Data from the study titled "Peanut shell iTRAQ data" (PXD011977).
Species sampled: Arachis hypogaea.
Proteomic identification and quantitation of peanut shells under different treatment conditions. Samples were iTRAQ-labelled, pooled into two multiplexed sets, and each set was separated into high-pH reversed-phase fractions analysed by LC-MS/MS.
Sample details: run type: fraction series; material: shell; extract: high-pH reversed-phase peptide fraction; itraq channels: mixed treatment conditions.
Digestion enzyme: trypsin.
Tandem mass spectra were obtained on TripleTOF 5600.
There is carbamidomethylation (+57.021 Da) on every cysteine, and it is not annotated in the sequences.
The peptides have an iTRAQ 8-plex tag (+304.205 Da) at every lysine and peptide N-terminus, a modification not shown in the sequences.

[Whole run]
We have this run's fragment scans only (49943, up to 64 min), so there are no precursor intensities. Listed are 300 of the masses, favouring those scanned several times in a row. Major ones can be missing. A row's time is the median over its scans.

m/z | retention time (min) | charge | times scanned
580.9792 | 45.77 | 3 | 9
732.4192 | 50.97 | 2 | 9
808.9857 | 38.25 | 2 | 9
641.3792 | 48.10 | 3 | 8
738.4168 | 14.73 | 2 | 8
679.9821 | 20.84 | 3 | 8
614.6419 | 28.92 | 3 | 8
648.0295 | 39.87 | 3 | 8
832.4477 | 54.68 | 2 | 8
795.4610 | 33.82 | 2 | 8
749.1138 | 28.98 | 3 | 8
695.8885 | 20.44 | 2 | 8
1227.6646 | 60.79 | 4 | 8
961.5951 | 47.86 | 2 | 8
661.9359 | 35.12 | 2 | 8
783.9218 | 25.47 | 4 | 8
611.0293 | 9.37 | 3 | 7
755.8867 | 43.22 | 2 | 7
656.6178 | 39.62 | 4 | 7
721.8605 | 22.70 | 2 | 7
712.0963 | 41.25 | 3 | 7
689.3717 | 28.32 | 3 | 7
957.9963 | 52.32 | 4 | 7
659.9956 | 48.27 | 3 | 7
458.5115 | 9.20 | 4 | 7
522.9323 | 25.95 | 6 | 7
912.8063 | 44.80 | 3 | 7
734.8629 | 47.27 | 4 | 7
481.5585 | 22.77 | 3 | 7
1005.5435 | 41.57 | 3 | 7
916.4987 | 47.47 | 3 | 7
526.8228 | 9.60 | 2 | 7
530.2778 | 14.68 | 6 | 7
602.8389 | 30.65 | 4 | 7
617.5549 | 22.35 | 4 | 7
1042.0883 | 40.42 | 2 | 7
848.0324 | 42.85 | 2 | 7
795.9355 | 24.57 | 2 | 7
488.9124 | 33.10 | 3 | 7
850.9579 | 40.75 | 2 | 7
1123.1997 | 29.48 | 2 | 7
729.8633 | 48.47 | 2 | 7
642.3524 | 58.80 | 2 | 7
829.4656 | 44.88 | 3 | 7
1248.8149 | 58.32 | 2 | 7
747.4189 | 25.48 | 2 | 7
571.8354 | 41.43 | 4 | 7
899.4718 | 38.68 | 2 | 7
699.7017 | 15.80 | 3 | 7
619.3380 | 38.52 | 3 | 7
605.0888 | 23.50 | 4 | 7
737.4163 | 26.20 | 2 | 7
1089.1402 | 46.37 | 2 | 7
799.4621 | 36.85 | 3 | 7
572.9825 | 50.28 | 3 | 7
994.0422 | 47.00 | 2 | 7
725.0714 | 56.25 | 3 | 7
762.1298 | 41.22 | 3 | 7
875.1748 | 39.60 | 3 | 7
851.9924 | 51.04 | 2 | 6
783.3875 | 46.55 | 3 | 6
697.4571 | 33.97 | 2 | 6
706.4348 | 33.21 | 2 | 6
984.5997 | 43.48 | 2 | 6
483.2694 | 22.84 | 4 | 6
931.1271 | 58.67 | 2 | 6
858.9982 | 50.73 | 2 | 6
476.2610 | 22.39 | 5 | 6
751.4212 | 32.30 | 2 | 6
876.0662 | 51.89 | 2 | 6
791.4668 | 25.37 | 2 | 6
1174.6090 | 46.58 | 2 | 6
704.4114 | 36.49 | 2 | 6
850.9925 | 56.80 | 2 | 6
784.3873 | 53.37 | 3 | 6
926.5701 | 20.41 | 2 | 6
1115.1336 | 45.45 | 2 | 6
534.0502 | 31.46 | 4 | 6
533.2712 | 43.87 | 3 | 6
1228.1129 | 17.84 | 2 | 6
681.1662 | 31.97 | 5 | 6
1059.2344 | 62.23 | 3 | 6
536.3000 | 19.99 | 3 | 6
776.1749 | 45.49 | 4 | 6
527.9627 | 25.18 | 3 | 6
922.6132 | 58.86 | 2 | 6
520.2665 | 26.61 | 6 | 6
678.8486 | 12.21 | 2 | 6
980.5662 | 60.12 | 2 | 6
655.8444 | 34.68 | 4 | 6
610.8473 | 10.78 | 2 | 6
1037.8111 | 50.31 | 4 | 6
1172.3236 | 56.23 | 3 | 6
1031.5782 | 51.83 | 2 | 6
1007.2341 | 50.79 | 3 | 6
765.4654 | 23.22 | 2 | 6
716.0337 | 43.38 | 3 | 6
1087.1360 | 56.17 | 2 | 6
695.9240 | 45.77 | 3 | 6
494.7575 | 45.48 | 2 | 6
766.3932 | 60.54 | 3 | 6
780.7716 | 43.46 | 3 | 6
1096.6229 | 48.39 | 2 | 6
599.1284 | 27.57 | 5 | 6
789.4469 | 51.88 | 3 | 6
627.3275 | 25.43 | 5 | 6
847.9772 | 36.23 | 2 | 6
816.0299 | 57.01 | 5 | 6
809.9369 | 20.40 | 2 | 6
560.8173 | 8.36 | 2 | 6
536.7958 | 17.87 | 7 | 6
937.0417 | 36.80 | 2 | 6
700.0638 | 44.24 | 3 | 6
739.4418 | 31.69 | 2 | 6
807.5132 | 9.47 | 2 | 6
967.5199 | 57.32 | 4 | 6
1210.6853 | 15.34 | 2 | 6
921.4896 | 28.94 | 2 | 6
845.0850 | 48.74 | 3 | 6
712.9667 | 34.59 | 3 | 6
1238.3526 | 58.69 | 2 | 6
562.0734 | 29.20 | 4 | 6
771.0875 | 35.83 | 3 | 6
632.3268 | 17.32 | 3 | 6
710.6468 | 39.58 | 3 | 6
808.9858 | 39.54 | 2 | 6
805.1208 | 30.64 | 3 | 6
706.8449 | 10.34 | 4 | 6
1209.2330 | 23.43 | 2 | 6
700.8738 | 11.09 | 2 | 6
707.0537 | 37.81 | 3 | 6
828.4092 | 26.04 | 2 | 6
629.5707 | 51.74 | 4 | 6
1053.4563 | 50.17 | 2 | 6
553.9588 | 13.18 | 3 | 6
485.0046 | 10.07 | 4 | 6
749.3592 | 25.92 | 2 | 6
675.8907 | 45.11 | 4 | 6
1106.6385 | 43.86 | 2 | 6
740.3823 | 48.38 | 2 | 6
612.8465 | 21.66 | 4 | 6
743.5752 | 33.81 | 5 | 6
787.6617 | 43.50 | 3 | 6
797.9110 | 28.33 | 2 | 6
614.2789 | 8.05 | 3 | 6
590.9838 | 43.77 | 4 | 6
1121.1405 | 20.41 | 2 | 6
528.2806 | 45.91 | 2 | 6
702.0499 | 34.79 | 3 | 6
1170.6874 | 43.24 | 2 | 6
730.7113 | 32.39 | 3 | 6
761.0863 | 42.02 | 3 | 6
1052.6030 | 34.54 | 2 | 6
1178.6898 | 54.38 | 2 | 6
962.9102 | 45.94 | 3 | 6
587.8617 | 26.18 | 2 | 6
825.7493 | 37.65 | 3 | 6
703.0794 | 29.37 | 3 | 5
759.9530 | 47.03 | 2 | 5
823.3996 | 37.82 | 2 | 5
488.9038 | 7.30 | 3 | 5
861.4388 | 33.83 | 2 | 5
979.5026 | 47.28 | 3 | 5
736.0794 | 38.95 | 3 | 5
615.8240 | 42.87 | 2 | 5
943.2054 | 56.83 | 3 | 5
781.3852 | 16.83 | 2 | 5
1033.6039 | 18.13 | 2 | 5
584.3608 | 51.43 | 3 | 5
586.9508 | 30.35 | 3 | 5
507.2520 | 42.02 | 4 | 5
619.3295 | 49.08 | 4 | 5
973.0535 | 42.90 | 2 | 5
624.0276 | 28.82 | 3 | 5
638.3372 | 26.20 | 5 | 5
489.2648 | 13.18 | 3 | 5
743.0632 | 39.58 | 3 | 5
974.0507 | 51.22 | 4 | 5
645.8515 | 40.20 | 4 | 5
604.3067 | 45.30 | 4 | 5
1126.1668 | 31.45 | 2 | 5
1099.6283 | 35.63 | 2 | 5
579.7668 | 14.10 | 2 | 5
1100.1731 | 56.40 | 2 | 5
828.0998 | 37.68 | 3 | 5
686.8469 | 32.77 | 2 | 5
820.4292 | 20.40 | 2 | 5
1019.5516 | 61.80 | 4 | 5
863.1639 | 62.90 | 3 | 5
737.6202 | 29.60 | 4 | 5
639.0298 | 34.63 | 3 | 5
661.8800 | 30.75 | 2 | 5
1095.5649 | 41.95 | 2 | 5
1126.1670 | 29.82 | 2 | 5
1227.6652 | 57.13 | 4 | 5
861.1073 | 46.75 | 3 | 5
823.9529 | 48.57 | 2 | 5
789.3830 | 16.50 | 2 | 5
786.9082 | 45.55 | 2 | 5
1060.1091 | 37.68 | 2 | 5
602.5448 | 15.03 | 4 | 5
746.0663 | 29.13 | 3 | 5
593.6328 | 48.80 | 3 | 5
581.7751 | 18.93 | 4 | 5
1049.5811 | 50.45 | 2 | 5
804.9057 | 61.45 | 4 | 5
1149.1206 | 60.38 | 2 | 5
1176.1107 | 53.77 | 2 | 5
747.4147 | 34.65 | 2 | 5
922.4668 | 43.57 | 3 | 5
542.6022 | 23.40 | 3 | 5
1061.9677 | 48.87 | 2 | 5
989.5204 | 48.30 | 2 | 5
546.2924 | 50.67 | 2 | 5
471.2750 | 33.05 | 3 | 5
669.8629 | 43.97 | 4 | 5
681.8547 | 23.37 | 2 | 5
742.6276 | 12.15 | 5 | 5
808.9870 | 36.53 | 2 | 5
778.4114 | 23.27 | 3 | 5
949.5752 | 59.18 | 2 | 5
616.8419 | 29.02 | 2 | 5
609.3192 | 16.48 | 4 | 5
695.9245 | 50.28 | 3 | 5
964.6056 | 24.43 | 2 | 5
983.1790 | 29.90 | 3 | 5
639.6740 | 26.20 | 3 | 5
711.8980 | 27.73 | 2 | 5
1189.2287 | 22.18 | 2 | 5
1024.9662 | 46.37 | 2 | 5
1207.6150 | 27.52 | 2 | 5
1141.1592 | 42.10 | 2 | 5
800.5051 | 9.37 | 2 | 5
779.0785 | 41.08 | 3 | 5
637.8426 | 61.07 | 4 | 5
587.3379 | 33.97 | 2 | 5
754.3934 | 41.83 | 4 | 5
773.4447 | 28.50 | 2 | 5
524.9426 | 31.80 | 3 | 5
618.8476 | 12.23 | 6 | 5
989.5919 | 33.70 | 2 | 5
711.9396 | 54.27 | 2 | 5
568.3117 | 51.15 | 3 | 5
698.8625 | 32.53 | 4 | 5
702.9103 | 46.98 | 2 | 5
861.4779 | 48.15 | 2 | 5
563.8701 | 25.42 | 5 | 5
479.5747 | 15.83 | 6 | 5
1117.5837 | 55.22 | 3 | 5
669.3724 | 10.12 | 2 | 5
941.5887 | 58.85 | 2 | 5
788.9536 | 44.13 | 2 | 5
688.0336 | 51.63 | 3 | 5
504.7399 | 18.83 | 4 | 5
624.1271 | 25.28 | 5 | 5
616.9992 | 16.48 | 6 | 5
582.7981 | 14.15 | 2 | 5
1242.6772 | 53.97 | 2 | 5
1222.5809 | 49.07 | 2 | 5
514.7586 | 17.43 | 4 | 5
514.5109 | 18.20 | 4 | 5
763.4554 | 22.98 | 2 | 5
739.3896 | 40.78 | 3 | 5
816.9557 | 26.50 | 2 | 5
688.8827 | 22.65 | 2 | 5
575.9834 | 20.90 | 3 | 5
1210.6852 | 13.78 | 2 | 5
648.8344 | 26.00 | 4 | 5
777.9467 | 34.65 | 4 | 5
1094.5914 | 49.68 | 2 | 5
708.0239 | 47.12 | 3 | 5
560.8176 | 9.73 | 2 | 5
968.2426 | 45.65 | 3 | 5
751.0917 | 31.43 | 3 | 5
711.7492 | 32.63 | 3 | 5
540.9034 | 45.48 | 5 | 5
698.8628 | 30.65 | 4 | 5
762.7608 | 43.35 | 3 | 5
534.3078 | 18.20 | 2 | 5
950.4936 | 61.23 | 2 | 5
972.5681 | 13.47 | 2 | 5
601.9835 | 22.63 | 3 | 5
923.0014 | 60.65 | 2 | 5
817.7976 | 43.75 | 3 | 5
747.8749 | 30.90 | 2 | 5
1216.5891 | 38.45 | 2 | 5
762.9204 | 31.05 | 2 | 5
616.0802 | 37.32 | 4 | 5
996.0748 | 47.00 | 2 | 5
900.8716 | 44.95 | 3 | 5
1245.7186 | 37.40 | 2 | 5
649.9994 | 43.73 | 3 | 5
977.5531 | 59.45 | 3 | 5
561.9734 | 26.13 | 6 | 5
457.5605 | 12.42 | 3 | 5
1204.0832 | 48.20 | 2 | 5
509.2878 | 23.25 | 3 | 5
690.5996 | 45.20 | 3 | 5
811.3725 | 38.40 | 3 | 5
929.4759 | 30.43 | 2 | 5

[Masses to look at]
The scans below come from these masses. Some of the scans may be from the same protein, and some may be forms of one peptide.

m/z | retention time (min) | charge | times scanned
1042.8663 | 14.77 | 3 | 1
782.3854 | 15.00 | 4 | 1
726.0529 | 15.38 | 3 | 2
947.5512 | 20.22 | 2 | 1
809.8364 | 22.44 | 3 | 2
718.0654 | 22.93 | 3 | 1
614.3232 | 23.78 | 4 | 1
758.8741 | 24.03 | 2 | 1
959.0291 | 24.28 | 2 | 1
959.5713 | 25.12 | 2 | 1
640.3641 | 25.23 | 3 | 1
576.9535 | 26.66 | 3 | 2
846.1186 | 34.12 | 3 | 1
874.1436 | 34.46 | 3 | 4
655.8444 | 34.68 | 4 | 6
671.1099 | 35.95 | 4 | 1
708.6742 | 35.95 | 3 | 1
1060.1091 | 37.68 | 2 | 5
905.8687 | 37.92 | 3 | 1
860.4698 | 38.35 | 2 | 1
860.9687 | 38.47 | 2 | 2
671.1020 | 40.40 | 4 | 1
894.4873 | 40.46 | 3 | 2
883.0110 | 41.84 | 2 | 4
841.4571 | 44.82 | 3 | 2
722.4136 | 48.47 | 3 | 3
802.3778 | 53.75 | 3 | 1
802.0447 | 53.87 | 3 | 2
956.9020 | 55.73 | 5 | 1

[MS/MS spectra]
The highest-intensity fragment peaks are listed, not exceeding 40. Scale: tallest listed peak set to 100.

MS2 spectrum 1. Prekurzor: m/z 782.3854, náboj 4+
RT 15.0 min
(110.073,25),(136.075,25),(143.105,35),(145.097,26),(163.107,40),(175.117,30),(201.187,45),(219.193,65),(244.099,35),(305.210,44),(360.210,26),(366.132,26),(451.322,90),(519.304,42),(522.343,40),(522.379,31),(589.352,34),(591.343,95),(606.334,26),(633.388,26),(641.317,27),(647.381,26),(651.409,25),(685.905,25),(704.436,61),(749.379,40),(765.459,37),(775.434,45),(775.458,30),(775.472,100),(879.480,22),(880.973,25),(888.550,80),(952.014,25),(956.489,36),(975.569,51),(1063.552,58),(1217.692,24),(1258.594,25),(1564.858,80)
Interpreted peaks: 451.322 y1 | 651.409 y3 | 879.480 y5 | 1063.552 y7 | 591.343 b3 | 704.436 b4 | 775.458 b5 | 888.550 b6 | 975.569 b7 | 1217.692 b9 | 633.388 y3-H2O
Sequences that fit: {"TANIALSQNMGGEDQNDPSNNEAK": "90%"}
Protein: Splicing factor 3A subunit 1 (Ahy_A09g042150, A0A445BEY0)

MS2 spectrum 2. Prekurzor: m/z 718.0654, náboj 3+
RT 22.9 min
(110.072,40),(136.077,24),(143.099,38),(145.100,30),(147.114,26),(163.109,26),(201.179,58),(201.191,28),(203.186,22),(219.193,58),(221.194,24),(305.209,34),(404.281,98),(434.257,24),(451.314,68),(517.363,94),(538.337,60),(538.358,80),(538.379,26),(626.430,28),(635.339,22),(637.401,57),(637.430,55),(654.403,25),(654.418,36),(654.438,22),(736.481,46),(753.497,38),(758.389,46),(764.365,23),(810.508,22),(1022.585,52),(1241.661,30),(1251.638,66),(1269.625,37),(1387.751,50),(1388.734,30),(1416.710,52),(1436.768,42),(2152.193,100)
Interpreted peaks: 451.314 y1 | 538.358 y2 | 637.430 y3 | 736.481 y4 | 404.281 b1 | 517.363 b2 | 654.418 b3 | 753.497 b4 | 810.508 b5 | 1022.585 b7 | 1269.625 b9 | 635.339 b9²⁺ | 1416.710 b10 | 758.389 b11²⁺ | 1251.638 b9-H2O | 626.430 a3 | 2152.193 p | 110.072 imm H | 305.209 whole tag
Sequences that fit: {"VLHVGPDSCFVVSK": "99%"}
Protein: Uncharacterized protein (Ahy_B06g085880, A0A444YW22)

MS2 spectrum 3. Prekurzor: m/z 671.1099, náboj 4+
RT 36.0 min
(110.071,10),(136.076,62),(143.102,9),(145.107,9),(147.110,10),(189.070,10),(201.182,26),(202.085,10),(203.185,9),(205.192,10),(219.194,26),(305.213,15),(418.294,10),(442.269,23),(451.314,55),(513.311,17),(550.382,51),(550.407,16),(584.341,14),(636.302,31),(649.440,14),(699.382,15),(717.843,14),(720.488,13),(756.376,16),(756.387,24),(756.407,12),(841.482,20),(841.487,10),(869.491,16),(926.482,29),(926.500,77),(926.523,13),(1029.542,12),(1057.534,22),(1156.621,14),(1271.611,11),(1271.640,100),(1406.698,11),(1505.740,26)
Interpreted peaks: 451.314 y1 | 550.382 y2 | 649.440 y3 | 720.488 y4 | 442.269 b1 | 513.311 b2 | 584.341 b3 | 699.382 b4 | 756.387 b5 | 869.491 b6 | 926.500 b7 | 1057.534 b8 | 1156.621 b9 | 1271.640 b10 | 717.843 b11²⁺ | 1505.740 b12 | 841.482 a6 | 1029.542 a8 | 110.071 imm H | 136.076 imm Y | 305.213 whole tag
Sequences that fit: {"HAADGIGMVDYALASGGAAVVK": "99%"}
Protein: SUN domain-containing protein (Ahy_B01g056744, A0A445AZH4)

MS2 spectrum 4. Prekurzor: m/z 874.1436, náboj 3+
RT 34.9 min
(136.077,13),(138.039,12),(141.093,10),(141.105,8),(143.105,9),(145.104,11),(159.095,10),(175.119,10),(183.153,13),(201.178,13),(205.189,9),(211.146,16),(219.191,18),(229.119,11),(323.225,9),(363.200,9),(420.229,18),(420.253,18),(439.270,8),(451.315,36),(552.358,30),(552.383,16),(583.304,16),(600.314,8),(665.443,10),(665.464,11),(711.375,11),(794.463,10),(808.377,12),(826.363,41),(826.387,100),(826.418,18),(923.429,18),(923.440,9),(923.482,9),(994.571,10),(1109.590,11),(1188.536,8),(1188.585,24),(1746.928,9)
Interpreted peaks: 451.315 y1 | 552.358 y2 | 665.443 y3 | 994.571 y6 | 1109.590 y7 | 583.304 b2 | 711.375 b3 | 826.387 b4 | 923.440 b5 | 1188.585 b8 | 808.377 b4-H2O | 211.146 int. PL | 229.119 int. ID | 363.200 int. PPPA | 136.077 imm Y
Sequences that fit: {"DYQDPPPAPLIDAEELTK": "99%"}
Protein: Aquaporin (Ahy_B09g094557, A0A444XC54)

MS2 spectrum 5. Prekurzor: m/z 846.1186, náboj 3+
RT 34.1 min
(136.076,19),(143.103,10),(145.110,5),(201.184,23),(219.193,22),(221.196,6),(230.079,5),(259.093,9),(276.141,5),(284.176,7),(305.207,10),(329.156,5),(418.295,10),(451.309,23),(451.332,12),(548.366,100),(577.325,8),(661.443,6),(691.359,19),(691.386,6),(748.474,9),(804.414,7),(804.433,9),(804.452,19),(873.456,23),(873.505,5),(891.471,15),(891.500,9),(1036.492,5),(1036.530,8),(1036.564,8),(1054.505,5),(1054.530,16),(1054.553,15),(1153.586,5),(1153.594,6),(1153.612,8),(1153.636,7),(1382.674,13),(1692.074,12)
Interpreted peaks: 451.309 y1 | 548.366 y2 | 661.443 y3 | 748.474 y4 | 577.325 b3 | 691.359 b4 | 804.452 b5 | 891.471 b6 | 1054.553 b7 | 1153.612 b8 | 1382.674 b11 | 873.456 b6-H2O | 1036.530 b7-H2O | 136.076 imm Y | 305.207 whole tag
Sequences that fit: {"GTNNLSYVGGDMFQSIPK": "99%"}
Protein: isoflavone 7-O-methyltransferase (Ahy_Scaffold8g108560, A0A444WNI1)

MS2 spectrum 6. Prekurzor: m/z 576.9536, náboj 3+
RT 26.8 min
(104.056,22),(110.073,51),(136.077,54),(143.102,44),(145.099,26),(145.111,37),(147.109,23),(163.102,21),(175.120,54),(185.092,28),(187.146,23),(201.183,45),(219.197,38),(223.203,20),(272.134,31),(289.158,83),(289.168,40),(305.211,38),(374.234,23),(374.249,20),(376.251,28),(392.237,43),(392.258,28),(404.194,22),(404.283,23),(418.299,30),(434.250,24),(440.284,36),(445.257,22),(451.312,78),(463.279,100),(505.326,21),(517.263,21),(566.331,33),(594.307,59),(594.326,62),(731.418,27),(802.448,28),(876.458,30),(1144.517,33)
Interpreted peaks: 175.120 y1 | 289.158 y2 | 404.194 y3 | 517.263 y4 | 731.418 y6 | 802.448 y7 | 463.279 b2 | 594.326 b3 | 272.134 y2-NH3 | 566.331 a3 | 104.056 imm M
Sequences that fit: {"SAMMTTATILDNR": "99%"}
Protein: Subtilisin-like protease SBT1.6 (Ahy_A03g016429, A0A445E371)

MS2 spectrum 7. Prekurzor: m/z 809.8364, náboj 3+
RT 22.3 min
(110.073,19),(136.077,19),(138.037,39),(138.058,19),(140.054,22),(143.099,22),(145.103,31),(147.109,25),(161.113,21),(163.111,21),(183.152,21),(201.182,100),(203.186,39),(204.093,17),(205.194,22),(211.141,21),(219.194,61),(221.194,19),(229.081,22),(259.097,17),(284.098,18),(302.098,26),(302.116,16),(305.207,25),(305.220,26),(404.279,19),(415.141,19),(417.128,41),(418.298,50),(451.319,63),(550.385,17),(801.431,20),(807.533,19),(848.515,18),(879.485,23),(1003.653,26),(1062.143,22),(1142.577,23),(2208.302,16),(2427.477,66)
Interpreted peaks: 451.319 y1 | 807.533 y5 | 1003.653 y7 | 418.298 b1 | 879.485 b6
Sequences that fit: {"ITASSDLKPVVGSIK": "90%"}
Protein: Pectinesterase (Ahy_A05g025042, A0A445D7V0)

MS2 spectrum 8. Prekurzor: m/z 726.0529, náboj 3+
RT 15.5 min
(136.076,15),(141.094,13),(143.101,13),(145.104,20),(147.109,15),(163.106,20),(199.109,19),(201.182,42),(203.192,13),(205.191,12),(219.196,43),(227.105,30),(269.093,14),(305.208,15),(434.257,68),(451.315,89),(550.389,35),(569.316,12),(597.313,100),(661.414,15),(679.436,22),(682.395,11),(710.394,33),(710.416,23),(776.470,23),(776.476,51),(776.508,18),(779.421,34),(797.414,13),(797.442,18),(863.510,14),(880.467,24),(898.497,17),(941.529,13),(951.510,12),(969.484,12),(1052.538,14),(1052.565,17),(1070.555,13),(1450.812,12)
Interpreted peaks: 451.315 y1 | 550.389 y2 | 679.436 y3 | 776.476 y4 | 863.510 y5 | 434.257 b1 | 597.313 b2 | 710.394 b3 | 797.442 b4 | 898.497 b5 | 1070.555 b7 | 661.414 y3-H2O | 779.421 b4-H2O | 880.467 b5-H2O | 951.510 b6-H2O | 1052.565 b7-H2O | 569.316 a2 | 682.395 a3 | 136.076 imm Y
Sequences that fit: {"EYISTATENSPEVK": "99%"}
Protein: Protein FATTY ACID EXPORT 3 (Ahy_A04g018754, A0A445DEH9)

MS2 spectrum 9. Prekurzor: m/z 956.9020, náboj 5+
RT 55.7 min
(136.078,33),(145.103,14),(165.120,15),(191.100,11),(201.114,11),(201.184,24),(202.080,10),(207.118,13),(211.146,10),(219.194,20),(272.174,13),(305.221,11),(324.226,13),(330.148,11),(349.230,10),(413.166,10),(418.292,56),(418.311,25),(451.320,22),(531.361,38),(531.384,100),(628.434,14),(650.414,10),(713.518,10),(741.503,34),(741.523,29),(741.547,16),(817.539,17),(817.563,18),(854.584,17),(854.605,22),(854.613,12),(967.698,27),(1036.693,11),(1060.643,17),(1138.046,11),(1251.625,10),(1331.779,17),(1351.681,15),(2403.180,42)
Interpreted peaks: 272.174 y2 | 817.563 y4 | 1060.643 y6 | 1331.779 y8 | 2403.180 y18 | 1251.625 y19²⁺ | 1351.681 y21²⁺ | 418.292 b1 | 531.384 b2 | 628.434 b3 | 741.523 b4 | 854.605 b5 | 967.698 b6 | 1036.693 b7-H2O | 211.146 int. IP | 136.078 imm Y
Sequences that fit: {"LIPILLSNMAYADDDESLVEAEEEGSQPDRDQDLKPR": "90%"}
Protein: Importin N-terminal domain-containing protein (Ahy_B09g099703, A0A444XUK2)

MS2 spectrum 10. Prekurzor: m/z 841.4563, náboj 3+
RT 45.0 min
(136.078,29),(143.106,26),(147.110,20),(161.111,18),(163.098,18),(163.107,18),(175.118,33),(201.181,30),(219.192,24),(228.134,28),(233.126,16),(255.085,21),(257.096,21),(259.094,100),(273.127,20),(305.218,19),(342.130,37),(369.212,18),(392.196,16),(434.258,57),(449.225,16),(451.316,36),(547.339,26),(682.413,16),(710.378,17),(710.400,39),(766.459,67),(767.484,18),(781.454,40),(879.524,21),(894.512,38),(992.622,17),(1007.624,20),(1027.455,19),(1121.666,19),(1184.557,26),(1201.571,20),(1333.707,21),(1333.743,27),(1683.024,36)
Interpreted peaks: 175.118 y1 | 1201.571 y10 | 434.258 b1 | 547.339 b2 | 710.400 b3 | 781.454 b4 | 894.512 b5 | 1007.624 b6 | 1121.666 b7 | 1184.557 y10-NH3 | 682.413 a3 | 136.078 imm Y
Sequences that fit: {"ELYALLNLSPEASDEEIRR": "99%"}
Protein: J domain-containing protein (Ahy_A05g024565, A0A445D6P8)

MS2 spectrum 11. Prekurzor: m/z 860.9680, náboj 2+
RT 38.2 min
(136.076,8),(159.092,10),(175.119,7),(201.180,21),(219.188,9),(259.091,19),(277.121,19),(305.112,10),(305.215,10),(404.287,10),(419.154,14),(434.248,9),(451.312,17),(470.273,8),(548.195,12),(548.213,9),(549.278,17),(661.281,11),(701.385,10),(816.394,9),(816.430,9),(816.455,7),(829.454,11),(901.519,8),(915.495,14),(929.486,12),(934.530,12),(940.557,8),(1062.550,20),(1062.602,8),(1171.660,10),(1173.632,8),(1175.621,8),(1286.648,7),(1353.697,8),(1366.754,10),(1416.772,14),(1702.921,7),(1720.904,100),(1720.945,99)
Interpreted peaks: 175.119 y1 | 901.519 y8 | 1171.660 y11 | 434.248 b1 | 549.278 b2 | 159.092 imm W
Sequences that fit: {"EDGNVSLIGLWGR picked at isotope +1": "50%", "something unlisted": "50%"}
Protein: Serine aminopeptidase S33 domain-containing protein (Ahy_B01g055826, A0A445AX99), if the peptide is right

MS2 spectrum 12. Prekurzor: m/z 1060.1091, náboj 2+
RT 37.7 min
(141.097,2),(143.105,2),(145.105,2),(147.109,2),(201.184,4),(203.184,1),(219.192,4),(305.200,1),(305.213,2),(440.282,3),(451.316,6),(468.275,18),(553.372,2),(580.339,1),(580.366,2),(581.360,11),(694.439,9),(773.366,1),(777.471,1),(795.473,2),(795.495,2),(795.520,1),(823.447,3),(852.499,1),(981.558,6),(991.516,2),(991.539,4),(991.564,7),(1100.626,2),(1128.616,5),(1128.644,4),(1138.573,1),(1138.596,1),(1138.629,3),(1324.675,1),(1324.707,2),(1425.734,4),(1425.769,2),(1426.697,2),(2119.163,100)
Interpreted peaks: 451.316 y1 | 580.366 y2 | 823.447 y4 | 991.564 y6 | 1138.629 y7 | 1324.675 y9 | 1425.734 y10 | 468.275 b1 | 581.360 b2 | 694.439 b3 | 795.495 b4 | 852.499 b5 | 981.558 b6 | 1128.616 b7 | 777.471 b4-H2O | 440.282 a1 | 553.372 a2 | 1100.626 a7 | 2119.163 p | 305.213 whole tag
Sequences that fit: {"YIITGEFPAGWEK": "99%"}
Protein: transketolase (Ahy_B09g099515, A0A444XUY6)

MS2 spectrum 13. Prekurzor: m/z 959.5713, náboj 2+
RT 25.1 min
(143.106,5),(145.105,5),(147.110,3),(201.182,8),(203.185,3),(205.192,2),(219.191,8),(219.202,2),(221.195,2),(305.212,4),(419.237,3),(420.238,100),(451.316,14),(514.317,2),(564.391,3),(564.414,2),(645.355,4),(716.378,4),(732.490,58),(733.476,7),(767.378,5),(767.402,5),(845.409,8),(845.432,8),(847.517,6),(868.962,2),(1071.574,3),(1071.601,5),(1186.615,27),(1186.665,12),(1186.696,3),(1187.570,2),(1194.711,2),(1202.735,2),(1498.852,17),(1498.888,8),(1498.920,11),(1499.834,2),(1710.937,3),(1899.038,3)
Interpreted peaks: 451.316 y1 | 564.391 y2 | 732.490 y4 | 847.517 y5 | 1202.735 y8 | 1498.888 y11 | 420.238 b1 | 645.355 b3 | 716.378 b4 | 845.432 b5 | 1071.601 b7 | 1186.615 b8 | 305.212 whole tag
Sequences that fit: {"DPQAELLDPALK": "90%", "DPQAELIDPAIK": "5%"}
The sequence fits with Ile and with Leu.
Protein: NAD-dependent epimerase/dehydratase domain-containing protein (Ahy_B03g065406, A0A445A1J4)

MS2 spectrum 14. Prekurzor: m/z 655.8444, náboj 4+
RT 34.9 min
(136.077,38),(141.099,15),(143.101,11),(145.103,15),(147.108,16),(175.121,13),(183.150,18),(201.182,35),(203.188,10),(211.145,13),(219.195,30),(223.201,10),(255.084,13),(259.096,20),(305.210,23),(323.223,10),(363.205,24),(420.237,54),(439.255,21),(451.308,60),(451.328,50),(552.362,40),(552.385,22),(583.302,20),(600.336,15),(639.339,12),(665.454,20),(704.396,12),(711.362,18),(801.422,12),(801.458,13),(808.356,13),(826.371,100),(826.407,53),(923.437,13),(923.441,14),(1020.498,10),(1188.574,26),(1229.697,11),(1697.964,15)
Same neutral mass as scan 4, at another charge and at about the same time. Recurring here: scan 4's b2, b3, b5, b8, y2 and y3.
Interpreted peaks: 552.362 y2 | 665.454 y3 | 1697.964 y13 | 420.237 b1 | 583.302 b2 | 711.362 b3 | 923.441 b5 | 1020.498 b6 | 1188.574 b8 | 363.205 int. PPPA | 439.255 int. PLID | 639.339 int. PLIDAE | 136.077 imm Y | 305.210 whole tag
Sequences that fit: {"DYQDPPPAPLIDAEELTK": "90%"}
Protein: Aquaporin (Ahy_B09g094557, A0A444XC54)

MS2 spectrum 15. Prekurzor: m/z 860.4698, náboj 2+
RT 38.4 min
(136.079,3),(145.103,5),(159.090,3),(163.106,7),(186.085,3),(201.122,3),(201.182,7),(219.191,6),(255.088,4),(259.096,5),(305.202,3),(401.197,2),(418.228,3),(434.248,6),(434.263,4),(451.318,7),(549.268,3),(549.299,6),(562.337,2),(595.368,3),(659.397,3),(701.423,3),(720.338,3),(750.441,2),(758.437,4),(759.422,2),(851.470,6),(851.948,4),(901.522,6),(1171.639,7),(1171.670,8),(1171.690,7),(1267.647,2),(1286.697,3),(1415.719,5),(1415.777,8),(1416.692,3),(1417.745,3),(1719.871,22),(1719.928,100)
Interpreted peaks: 701.423 y6 | 901.522 y8 | 1171.670 y11 | 1286.697 y12 | 434.248 b1 | 720.338 b4 | 401.197 y3-NH3 | 549.299 y10-NH3²⁺ | 1171.639 b9-H2O | 851.470 p-H2O²⁺ | 851.948 p-NH3²⁺ | 1719.928 p | 159.090 imm W
Sequences that fit: {"EDGNVSLIGLWGR": "90%"}
Protein: Serine aminopeptidase S33 domain-containing protein (Ahy_B01g055826, A0A445AX99)

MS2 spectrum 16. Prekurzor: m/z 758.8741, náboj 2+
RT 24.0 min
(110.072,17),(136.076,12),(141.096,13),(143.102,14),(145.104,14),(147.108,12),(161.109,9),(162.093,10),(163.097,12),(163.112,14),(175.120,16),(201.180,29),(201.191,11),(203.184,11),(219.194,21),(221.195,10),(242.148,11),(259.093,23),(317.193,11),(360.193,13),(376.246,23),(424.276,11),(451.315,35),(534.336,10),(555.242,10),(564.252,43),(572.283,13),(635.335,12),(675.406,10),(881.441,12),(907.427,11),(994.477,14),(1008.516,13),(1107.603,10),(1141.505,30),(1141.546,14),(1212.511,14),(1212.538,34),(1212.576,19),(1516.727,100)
Interpreted peaks: 175.120 y1 | 564.252 y5 | 1141.505 y9 | 376.246 b1 | 675.406 b3 | 534.336 a2 | 136.076 imm Y
Sequences that fit: {"AWLYDNMGSR": "90%"}
Protein: CTLH domain-containing protein (Ahy_A01g001235, A0A445EMG6)

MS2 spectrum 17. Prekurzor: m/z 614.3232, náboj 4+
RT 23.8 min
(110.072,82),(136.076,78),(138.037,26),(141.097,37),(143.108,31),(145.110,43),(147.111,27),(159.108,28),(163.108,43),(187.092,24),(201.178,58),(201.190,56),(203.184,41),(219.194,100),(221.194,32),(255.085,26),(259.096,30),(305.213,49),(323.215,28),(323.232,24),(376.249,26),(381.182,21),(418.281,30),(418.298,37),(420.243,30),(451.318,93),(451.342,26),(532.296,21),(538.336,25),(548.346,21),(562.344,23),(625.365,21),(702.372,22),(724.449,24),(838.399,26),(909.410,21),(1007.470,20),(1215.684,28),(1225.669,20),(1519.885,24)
Interpreted peaks: no assignments
Sequences that fit: none found

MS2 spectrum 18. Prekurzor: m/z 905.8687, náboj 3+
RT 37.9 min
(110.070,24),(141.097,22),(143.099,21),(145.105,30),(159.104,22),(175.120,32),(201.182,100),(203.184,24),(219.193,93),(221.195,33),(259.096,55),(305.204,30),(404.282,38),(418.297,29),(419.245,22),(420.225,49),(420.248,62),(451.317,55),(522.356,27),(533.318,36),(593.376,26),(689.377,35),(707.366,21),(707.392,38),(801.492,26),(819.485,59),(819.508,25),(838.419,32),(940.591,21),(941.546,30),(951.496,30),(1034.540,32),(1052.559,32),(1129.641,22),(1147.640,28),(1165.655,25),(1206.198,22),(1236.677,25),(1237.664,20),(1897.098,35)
Interpreted peaks: 451.317 y1 | 522.356 y2 | 819.485 y5 | 533.318 b2 | 707.392 b4 | 838.419 b5 | 951.496 b6 | 1052.559 b7 | 1165.655 b8 | 1236.677 b9 | 1897.098 b12 | 801.492 y5-H2O | 689.377 b4-H2O | 1034.540 b7-H2O | 1147.640 b8-H2O
Sequences that fit: {"DLSSMLTLAVEKPEAAK": "95%"}
Protein: NAD-dependent epimerase/dehydratase domain-containing protein (Ahy_B02g058171, A0A445AE11)

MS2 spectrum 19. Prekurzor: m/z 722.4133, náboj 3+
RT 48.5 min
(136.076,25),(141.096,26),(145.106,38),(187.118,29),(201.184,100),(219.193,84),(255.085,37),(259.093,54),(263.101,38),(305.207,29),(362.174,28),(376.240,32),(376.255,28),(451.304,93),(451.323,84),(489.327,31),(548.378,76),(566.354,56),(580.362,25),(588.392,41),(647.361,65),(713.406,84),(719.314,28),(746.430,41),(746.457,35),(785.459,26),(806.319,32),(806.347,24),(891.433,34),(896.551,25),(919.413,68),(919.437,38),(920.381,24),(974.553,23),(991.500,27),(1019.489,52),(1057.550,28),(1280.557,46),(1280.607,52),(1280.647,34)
Interpreted peaks: 451.323 y1 | 548.378 y2 | 376.255 b1 | 647.361 b4 | 746.430 b5 | 974.553 b7
Sequences that fit: {"AAAEVIDTMALNIPK": "90%"}
Protein: Importin N-terminal domain-containing protein (Ahy_B10g101403, A0A444WZK5)

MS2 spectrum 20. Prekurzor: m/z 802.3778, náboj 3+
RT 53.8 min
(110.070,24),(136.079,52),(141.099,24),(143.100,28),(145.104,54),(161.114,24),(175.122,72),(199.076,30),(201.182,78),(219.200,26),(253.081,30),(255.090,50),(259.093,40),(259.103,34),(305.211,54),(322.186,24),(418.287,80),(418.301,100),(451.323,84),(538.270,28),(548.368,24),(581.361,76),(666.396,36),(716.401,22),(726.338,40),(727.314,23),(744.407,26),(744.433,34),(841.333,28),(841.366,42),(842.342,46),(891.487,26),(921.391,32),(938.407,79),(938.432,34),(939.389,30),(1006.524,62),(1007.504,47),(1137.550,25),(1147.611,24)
Interpreted peaks: 175.122 y1 | 322.186 y2 | 538.270 y4 | 726.338 y6 | 841.366 y7 | 938.407 y8 | 418.301 b1 | 581.361 b2 | 744.433 b3 | 891.487 b4 | 1006.524 b5 | 1137.550 b6 | 921.391 y8-NH3 | 136.079 imm Y
Sequences that fit: {"LYYFDMSELPN[Deamidated]GMESFR picked at isotope +1": "90%"}
Protein: Prolyl endopeptidase (Ahy_A07g034786, A0A445CCQ1)

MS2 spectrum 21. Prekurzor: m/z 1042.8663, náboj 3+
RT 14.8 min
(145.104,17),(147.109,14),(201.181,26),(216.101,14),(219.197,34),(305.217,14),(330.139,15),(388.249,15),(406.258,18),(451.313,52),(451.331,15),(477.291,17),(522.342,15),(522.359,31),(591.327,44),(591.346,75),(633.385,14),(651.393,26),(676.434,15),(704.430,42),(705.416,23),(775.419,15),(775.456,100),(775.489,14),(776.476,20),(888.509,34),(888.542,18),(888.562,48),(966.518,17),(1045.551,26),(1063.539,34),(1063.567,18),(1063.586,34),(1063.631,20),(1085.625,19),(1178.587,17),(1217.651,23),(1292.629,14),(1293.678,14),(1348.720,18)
The same neutral mass as scan 1, at another charge and at about the same time. Recurring here: that scan's b3, b4, b5, b6, y1 and y7.
Interpreted peaks: 451.313 y1 | 522.359 y2 | 651.393 y3 | 966.518 y6 | 1063.567 y7 | 1178.587 y8 | 1292.629 y9 | 406.258 b1 | 477.291 b2 | 591.346 b3 | 704.430 b4 | 775.456 b5 | 888.542 b6 | 1217.651 b9 | 1348.720 b10 | 633.385 y3-H2O | 1045.551 y7-H2O | 1085.625 b8-H2O | 330.139 int. SQN
Sequences that fit: {"TANIALSQNMGGEDQNDPSNNEAK": "99%"}
Protein: Splicing factor 3A subunit 1 (Ahy_A09g042150, A0A445BEY0)

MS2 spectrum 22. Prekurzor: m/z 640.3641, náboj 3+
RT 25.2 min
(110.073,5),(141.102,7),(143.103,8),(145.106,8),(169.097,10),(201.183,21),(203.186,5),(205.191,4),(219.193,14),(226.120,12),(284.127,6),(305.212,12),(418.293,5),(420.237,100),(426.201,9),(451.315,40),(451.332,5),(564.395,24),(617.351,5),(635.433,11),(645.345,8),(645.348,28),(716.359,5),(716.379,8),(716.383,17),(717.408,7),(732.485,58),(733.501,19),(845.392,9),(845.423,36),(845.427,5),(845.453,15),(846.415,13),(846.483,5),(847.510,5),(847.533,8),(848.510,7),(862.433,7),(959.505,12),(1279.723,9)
Interpreted peaks: 451.315 y1 | 564.395 y2 | 635.433 y3 | 732.485 y4 | 847.510 y5 | 420.237 b1 | 645.348 b3 | 716.383 b4 | 845.427 b5 | 617.351 a3 | 141.102 int. PA-CO | 169.097 int. PA | 305.212 whole tag | 848.510 y5 M+1
Sequences that fit: {"DPQAELIDPAIK picked at isotope +1": "85%", "something unlisted": "15%"}
Protein: NAD-dependent epimerase/dehydratase domain-containing protein (Ahy_B03g065406, A0A445A1J4)

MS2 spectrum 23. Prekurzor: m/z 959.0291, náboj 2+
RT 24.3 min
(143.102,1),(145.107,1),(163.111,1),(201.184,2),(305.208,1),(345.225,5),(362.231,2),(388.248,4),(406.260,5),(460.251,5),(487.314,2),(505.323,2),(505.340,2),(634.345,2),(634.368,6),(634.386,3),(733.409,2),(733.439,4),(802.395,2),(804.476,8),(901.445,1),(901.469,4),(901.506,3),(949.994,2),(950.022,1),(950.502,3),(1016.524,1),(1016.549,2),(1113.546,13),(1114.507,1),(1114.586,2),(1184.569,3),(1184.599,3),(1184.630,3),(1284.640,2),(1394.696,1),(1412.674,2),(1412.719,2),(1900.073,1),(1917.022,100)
Interpreted peaks: 345.225 y3 | 460.251 y4 | 802.395 y7 | 901.469 y8 | 1113.546 y10 | 1184.599 y11 | 1412.719 y13 | 406.260 b1 | 505.323 b2 | 634.368 b3 | 733.439 b4 | 804.476 b5 | 1016.549 b7 | 1394.696 y13-H2O | 487.314 b2-H2O | 950.022 p-H2O²⁺ | 950.502 p-NH3²⁺ | 1917.022 p
Sequences that fit: {"TVEVAPDVNIDDVAR": "99%"}
Protein: Katanin p60 ATPase-containing subunit A1 (KATNA1, A0A445CIK0)

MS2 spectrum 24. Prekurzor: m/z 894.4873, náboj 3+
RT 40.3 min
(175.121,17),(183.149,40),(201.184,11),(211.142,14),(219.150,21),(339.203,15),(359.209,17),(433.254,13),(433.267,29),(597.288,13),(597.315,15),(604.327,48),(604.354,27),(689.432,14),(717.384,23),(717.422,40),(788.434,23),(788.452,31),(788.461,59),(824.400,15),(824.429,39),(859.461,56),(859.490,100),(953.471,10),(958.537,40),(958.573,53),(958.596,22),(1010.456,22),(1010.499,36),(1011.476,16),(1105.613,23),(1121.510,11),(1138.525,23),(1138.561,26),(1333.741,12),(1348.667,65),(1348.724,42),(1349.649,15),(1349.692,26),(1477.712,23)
Interpreted peaks: 175.121 y1 | 597.288 y5 | 824.429 y8 | 953.471 y9 | 1010.499 y10 | 1138.561 y11 | 1348.667 y13 | 1477.712 y14 | 433.267 b1 | 604.327 b3 | 717.422 b4 | 788.461 b5 | 859.490 b6 | 958.573 b7 | 1105.613 b8 | 1333.741 b10 | 1121.510 y11-NH3 | 183.149 int. PI-CO | 211.142 int. PI | 339.203 int. PIQ
Sequences that fit: {"QGNIAAVFVEPIQGEGGIYSATR": "99%"}
Protein: acetylornithine transaminase (Ahy_B09g095321, A0A444XDG6)

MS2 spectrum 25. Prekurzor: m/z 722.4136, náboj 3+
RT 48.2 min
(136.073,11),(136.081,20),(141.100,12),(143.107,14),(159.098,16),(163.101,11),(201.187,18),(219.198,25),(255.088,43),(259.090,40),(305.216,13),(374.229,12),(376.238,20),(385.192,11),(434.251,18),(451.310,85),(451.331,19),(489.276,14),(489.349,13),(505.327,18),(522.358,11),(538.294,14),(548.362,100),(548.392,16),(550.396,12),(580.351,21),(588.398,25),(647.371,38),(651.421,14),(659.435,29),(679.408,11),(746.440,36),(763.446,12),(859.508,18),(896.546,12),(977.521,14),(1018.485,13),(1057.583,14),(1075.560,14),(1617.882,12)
Interpreted peaks: 451.310 y1 | 548.362 y2 | 647.371 b4 | 746.440 b5 | 859.508 b6 | 1617.882 b13 | 1057.583 b8-H2O
Sequences that fit: {"AAAEVIDTMALNIPK": "90%"}
Protein: Importin N-terminal domain-containing protein (Ahy_B10g101403, A0A444WZK5)

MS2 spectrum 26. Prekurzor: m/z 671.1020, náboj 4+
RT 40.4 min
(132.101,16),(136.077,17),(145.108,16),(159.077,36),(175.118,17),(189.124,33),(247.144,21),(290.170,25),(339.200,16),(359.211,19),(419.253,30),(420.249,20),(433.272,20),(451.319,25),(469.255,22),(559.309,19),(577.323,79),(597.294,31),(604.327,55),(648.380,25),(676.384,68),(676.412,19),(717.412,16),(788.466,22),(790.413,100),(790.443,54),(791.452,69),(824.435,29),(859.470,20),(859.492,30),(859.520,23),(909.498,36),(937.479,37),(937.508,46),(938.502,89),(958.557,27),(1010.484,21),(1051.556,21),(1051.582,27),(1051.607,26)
Same neutral mass as scan 24, at another charge and at about the same time. The peaks in common include scan 24's b4, b5, b6, b7, y1, y5, y8 and y10.
Interpreted peaks: 175.118 y1 | 597.294 y5 | 824.435 y8 | 1010.484 y10 | 433.272 b1 | 604.327 b3 | 717.412 b4 | 788.466 b5 | 859.492 b6 | 958.557 b7 | 938.502 y18-H2O²⁺ | 339.200 int. PIQ | 136.077 imm Y
Sequences that fit: {"QGNIAAVFVEPIQGEGGIYSATR": "90%"}
Protein: acetylornithine transaminase (Ahy_B09g095321, A0A444XDG6)

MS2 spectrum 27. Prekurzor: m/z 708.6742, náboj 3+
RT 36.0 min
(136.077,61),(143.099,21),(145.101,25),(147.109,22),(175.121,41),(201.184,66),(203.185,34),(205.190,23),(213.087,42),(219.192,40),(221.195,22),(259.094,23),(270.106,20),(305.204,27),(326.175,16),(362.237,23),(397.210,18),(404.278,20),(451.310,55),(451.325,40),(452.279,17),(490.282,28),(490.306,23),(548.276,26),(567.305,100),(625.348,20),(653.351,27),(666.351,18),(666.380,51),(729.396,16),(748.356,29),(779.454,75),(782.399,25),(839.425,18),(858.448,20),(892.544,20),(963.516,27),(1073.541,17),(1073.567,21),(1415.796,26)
Interpreted peaks: 175.121 y1 | 548.276 y4 | 748.356 y6 | 1073.541 y9 | 362.237 b1 | 653.351 b3 | 782.399 b4 | 839.425 b5 | 326.175 int. PDL | 397.210 int. PDLA | 136.077 imm Y
Sequences that fit: {"GQYEGPDPDLAEMLER": "99%"}
Protein: Katanin p60 ATPase-containing subunit A1 (KATNA1, A0A445CIK0)

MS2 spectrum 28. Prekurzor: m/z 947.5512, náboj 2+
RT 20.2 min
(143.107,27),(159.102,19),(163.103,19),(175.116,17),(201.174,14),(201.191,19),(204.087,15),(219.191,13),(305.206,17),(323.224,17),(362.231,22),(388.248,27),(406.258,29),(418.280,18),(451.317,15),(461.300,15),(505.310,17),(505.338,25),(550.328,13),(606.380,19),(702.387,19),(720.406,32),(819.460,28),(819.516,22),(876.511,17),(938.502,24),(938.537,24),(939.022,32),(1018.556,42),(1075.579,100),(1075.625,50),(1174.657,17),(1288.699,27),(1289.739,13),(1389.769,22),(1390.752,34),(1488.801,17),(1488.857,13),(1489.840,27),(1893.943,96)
Interpreted peaks: 175.116 y1 | 550.328 y4 | 1018.556 y9 | 1075.579 y10 | 1174.657 y11 | 1288.699 y12 | 1389.769 y13 | 1488.801 y14 | 406.258 b1 | 505.338 b2 | 606.380 b3 | 720.406 b4 | 876.511 b6 | 938.537 p-H2O²⁺ | 939.022 p-NH3²⁺
Sequences that fit: {"TVTNVGPANSVYIVR": "99%"}
Protein: Subtilisin-like protease SBT1.6 (Ahy_A03g016429, A0A445E371)

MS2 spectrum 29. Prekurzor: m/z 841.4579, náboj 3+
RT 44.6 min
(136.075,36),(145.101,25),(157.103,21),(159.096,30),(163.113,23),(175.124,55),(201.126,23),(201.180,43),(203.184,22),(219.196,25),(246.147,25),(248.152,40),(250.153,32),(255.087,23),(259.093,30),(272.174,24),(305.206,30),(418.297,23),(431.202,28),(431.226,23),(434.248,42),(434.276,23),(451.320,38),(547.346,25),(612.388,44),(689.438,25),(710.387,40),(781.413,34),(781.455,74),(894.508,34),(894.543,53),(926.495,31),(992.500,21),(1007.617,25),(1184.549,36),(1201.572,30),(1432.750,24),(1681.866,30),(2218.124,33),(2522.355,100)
Same precursor as scan 10 and at about the same time. Shared peaks include scan 10's b1, b2, b4, b5, b6 and y10.
Interpreted peaks: 1201.572 y10 | 434.248 b1 | 547.346 b2 | 781.455 b4 | 894.508 b5 | 1007.617 b6 | 1184.549 y10-NH3 | 2522.355 p | 136.075 imm Y
Sequences that fit: {"ELYALLNLSPEASDEEIRR": "90%"}
Protein: J domain-containing protein (Ahy_A05g024565, A0A445D6P8)

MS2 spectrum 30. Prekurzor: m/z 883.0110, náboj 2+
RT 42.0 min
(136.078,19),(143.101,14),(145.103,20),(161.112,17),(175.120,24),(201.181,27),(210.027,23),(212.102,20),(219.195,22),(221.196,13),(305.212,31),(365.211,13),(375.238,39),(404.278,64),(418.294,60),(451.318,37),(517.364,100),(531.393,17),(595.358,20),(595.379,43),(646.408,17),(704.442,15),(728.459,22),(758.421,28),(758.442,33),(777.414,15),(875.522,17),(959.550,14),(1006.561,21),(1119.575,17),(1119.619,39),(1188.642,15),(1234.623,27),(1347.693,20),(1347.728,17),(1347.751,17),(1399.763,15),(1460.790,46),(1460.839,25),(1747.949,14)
Interpreted peaks: 175.120 y1 | 375.238 y3 | 1119.619 y11 | 1234.623 y12 | 1347.728 y13 | 418.294 b1 | 531.393 b2 | 646.408 b3 | 305.212 whole tag
Sequences that fit: {"LLDSASSVVVDTVR": "90%"}
Protein: SUN domain-containing protein (Ahy_B01g056744, A0A445AZH4)

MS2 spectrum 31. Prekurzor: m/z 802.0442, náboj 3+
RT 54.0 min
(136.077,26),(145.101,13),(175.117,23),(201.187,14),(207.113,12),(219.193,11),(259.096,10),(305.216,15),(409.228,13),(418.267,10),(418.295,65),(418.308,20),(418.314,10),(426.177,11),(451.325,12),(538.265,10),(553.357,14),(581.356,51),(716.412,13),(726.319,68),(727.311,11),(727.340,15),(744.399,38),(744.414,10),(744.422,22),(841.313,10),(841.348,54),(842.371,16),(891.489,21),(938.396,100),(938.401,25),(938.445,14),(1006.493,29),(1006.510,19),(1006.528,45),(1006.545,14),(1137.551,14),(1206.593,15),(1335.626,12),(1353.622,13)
Interpreted peaks: 175.117 y1 | 538.265 y4 | 726.319 y6 | 841.348 y7 | 938.401 y8 | 418.295 b1 | 581.356 b2 | 744.422 b3 | 891.489 b4 | 1006.528 b5 | 1137.551 b6 | 1353.622 b8 | 1206.593 b7-H2O | 1335.626 b8-H2O | 553.357 a2 | 136.077 imm Y
Sequences that fit: {"LYYFDMSELPN[Deamidated]GMESFR": "98%"}
Protein: Prolyl endopeptidase (Ahy_A07g034786, A0A445CCQ1)

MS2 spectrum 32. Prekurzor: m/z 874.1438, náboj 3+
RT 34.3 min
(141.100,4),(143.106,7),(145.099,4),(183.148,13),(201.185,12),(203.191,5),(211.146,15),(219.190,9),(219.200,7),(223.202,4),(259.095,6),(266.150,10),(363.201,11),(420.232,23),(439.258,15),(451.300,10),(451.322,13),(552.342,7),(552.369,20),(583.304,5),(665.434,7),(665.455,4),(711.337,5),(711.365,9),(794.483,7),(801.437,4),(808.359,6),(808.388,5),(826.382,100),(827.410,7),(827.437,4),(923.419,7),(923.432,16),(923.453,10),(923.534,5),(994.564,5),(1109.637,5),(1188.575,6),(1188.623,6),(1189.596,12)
The same precursor as scan 4. Shared peaks include that scan's b3, b4, b5, b8, y1, y2, y3 and y6.
Interpreted peaks: 451.322 y1 | 552.369 y2 | 665.455 y3 | 794.483 y4 | 923.534 y5 | 994.564 y6 | 420.232 b1 | 583.304 b2 | 711.365 b3 | 826.382 b4 | 923.432 b5 | 1188.575 b8 | 808.388 b4-H2O | 266.150 int. PPA | 363.201 int. PPPA
Sequences that fit: {"DYQDPPPAPLIDAEELTK": "99%"}
Protein: Aquaporin (Ahy_B09g094557, A0A444XC54)

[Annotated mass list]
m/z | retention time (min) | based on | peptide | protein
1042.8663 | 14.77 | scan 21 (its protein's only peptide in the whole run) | TANIALSQNMGGEDQNDPSNNEAK | Splicing factor 3A subunit 1 (A0A445BEY0) (rests on one peptide)
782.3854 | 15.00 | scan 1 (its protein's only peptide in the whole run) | TANIALSQNMGGEDQNDPSNNEAK | Splicing factor 3A subunit 1 (A0A445BEY0) (rests on one peptide)
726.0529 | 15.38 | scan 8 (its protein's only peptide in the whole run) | EYISTATENSPEVK | Protein FATTY ACID EXPORT 3 (A0A445DEH9) (rests on one peptide)
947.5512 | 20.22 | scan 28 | TVTNVGPANSVYIVR | Subtilisin-like protease SBT1.6 (A0A445E371)
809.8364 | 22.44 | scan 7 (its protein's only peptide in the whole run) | ITASSDLKPVVGSIK | Pectinesterase (A0A445D7V0) (rests on one peptide)
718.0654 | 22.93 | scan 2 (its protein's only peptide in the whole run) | VLHVGPDSCFVVSK | Uncharacterized protein (A0A444YW22) (rests on one peptide)
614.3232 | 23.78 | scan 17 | no label | -
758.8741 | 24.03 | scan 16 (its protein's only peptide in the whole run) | AWLYDNMGSR | CTLH domain-containing protein (A0A445EMG6) (rests on one peptide)
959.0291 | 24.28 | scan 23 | TVEVAPDVNIDDVAR | KATNA1
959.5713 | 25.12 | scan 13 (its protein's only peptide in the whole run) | DPQAELLDPALK | NAD-dependent epimerase/dehydratase domain-containing protein (A0A445A1J4) (rests on one peptide)
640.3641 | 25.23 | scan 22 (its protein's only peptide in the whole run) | DPQAELIDPAIK picked at isotope +1 | NAD-dependent epimerase/dehydratase domain-containing protein (A0A445A1J4) (rests on one peptide)
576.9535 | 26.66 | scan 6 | SAMMTTATILDNR | Subtilisin-like protease SBT1.6 (A0A445E371)
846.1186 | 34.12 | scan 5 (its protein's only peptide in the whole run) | GTNNLSYVGGDMFQSIPK | isoflavone 7-O-methyltransferase (A0A444WNI1) (rests on one peptide)
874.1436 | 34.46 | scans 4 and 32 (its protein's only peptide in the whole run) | DYQDPPPAPLIDAEELTK | Aquaporin (A0A444XC54) (rests on one peptide)
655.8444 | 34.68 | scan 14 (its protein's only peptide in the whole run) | DYQDPPPAPLIDAEELTK | Aquaporin (A0A444XC54) (rests on one peptide)
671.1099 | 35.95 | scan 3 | HAADGIGMVDYALASGGAAVVK | SUN domain-containing protein (A0A445AZH4)
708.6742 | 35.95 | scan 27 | GQYEGPDPDLAEMLER | KATNA1
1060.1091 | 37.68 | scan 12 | YIITGEFPAGWEK | transketolase (A0A444XUY6)
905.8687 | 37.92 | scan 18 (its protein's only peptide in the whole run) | DLSSMLTLAVEKPEAAK | NAD-dependent epimerase/dehydratase domain-containing protein (A0A445AE11) (rests on one peptide)
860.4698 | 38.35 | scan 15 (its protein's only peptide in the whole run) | EDGNVSLIGLWGR | Serine aminopeptidase S33 domain-containing protein (A0A445AX99) (rests on one peptide)
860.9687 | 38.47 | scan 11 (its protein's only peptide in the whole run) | EDGNVSLIGLWGR picked at isotope +1 (only a guess) | Serine aminopeptidase S33 domain-containing protein (A0A445AX99), if the peptide is right (rests on one peptide)
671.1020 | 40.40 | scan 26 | QGNIAAVFVEPIQGEGGIYSATR | acetylornithine transaminase (A0A444XDG6)
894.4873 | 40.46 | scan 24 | QGNIAAVFVEPIQGEGGIYSATR | acetylornithine transaminase (A0A444XDG6)
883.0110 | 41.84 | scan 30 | LLDSASSVVVDTVR | SUN domain-containing protein (A0A445AZH4)
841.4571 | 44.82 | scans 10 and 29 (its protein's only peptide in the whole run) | ELYALLNLSPEASDEEIRR | J domain-containing protein (A0A445D6P8) (rests on one peptide)
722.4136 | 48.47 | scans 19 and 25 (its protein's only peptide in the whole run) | AAAEVIDTMALNIPK | Importin N-terminal domain-containing protein (A0A444WZK5) (rests on one peptide)
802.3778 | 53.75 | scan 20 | LYYFDMSELPN[Deamidated]GMESFR picked at isotope +1 | Prolyl endopeptidase (A0A445CCQ1)
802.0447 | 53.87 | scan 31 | LYYFDMSELPN[Deamidated]GMESFR | Prolyl endopeptidase (A0A445CCQ1)
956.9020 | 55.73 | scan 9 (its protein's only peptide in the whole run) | LIPILLSNMAYADDDESLVEAEEEGSQPDRDQDLKPR | Importin N-terminal domain-containing protein (A0A444XUK2) (rests on one peptide)

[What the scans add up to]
- Scans 3 and 30: 2 peptides of SUN domain-containing protein (Ahy_B01g056744, A0A445AZH4). These scans cover residues 267-288 and 411-424 of its 460 residues.
- Scans 6 and 28: 2 peptides of Subtilisin-like protease SBT1.6 (Ahy_A03g016429, A0A445E371). These scans cover residues 581-593 and 693-707 of its 779 residues.
- Scans 13 and 22: 2 peptides of NAD-dependent epimerase/dehydratase domain-containing protein (Ahy_B03g065406, A0A445A1J4). These scans cover residues 95-106 of its 325 residues.
- Scans 23 and 27: 2 peptides of Katanin p60 ATPase-containing subunit A1 (KATNA1, A0A445CIK0). These scans cover residues 222-237 and 438-452 of its 533 residues.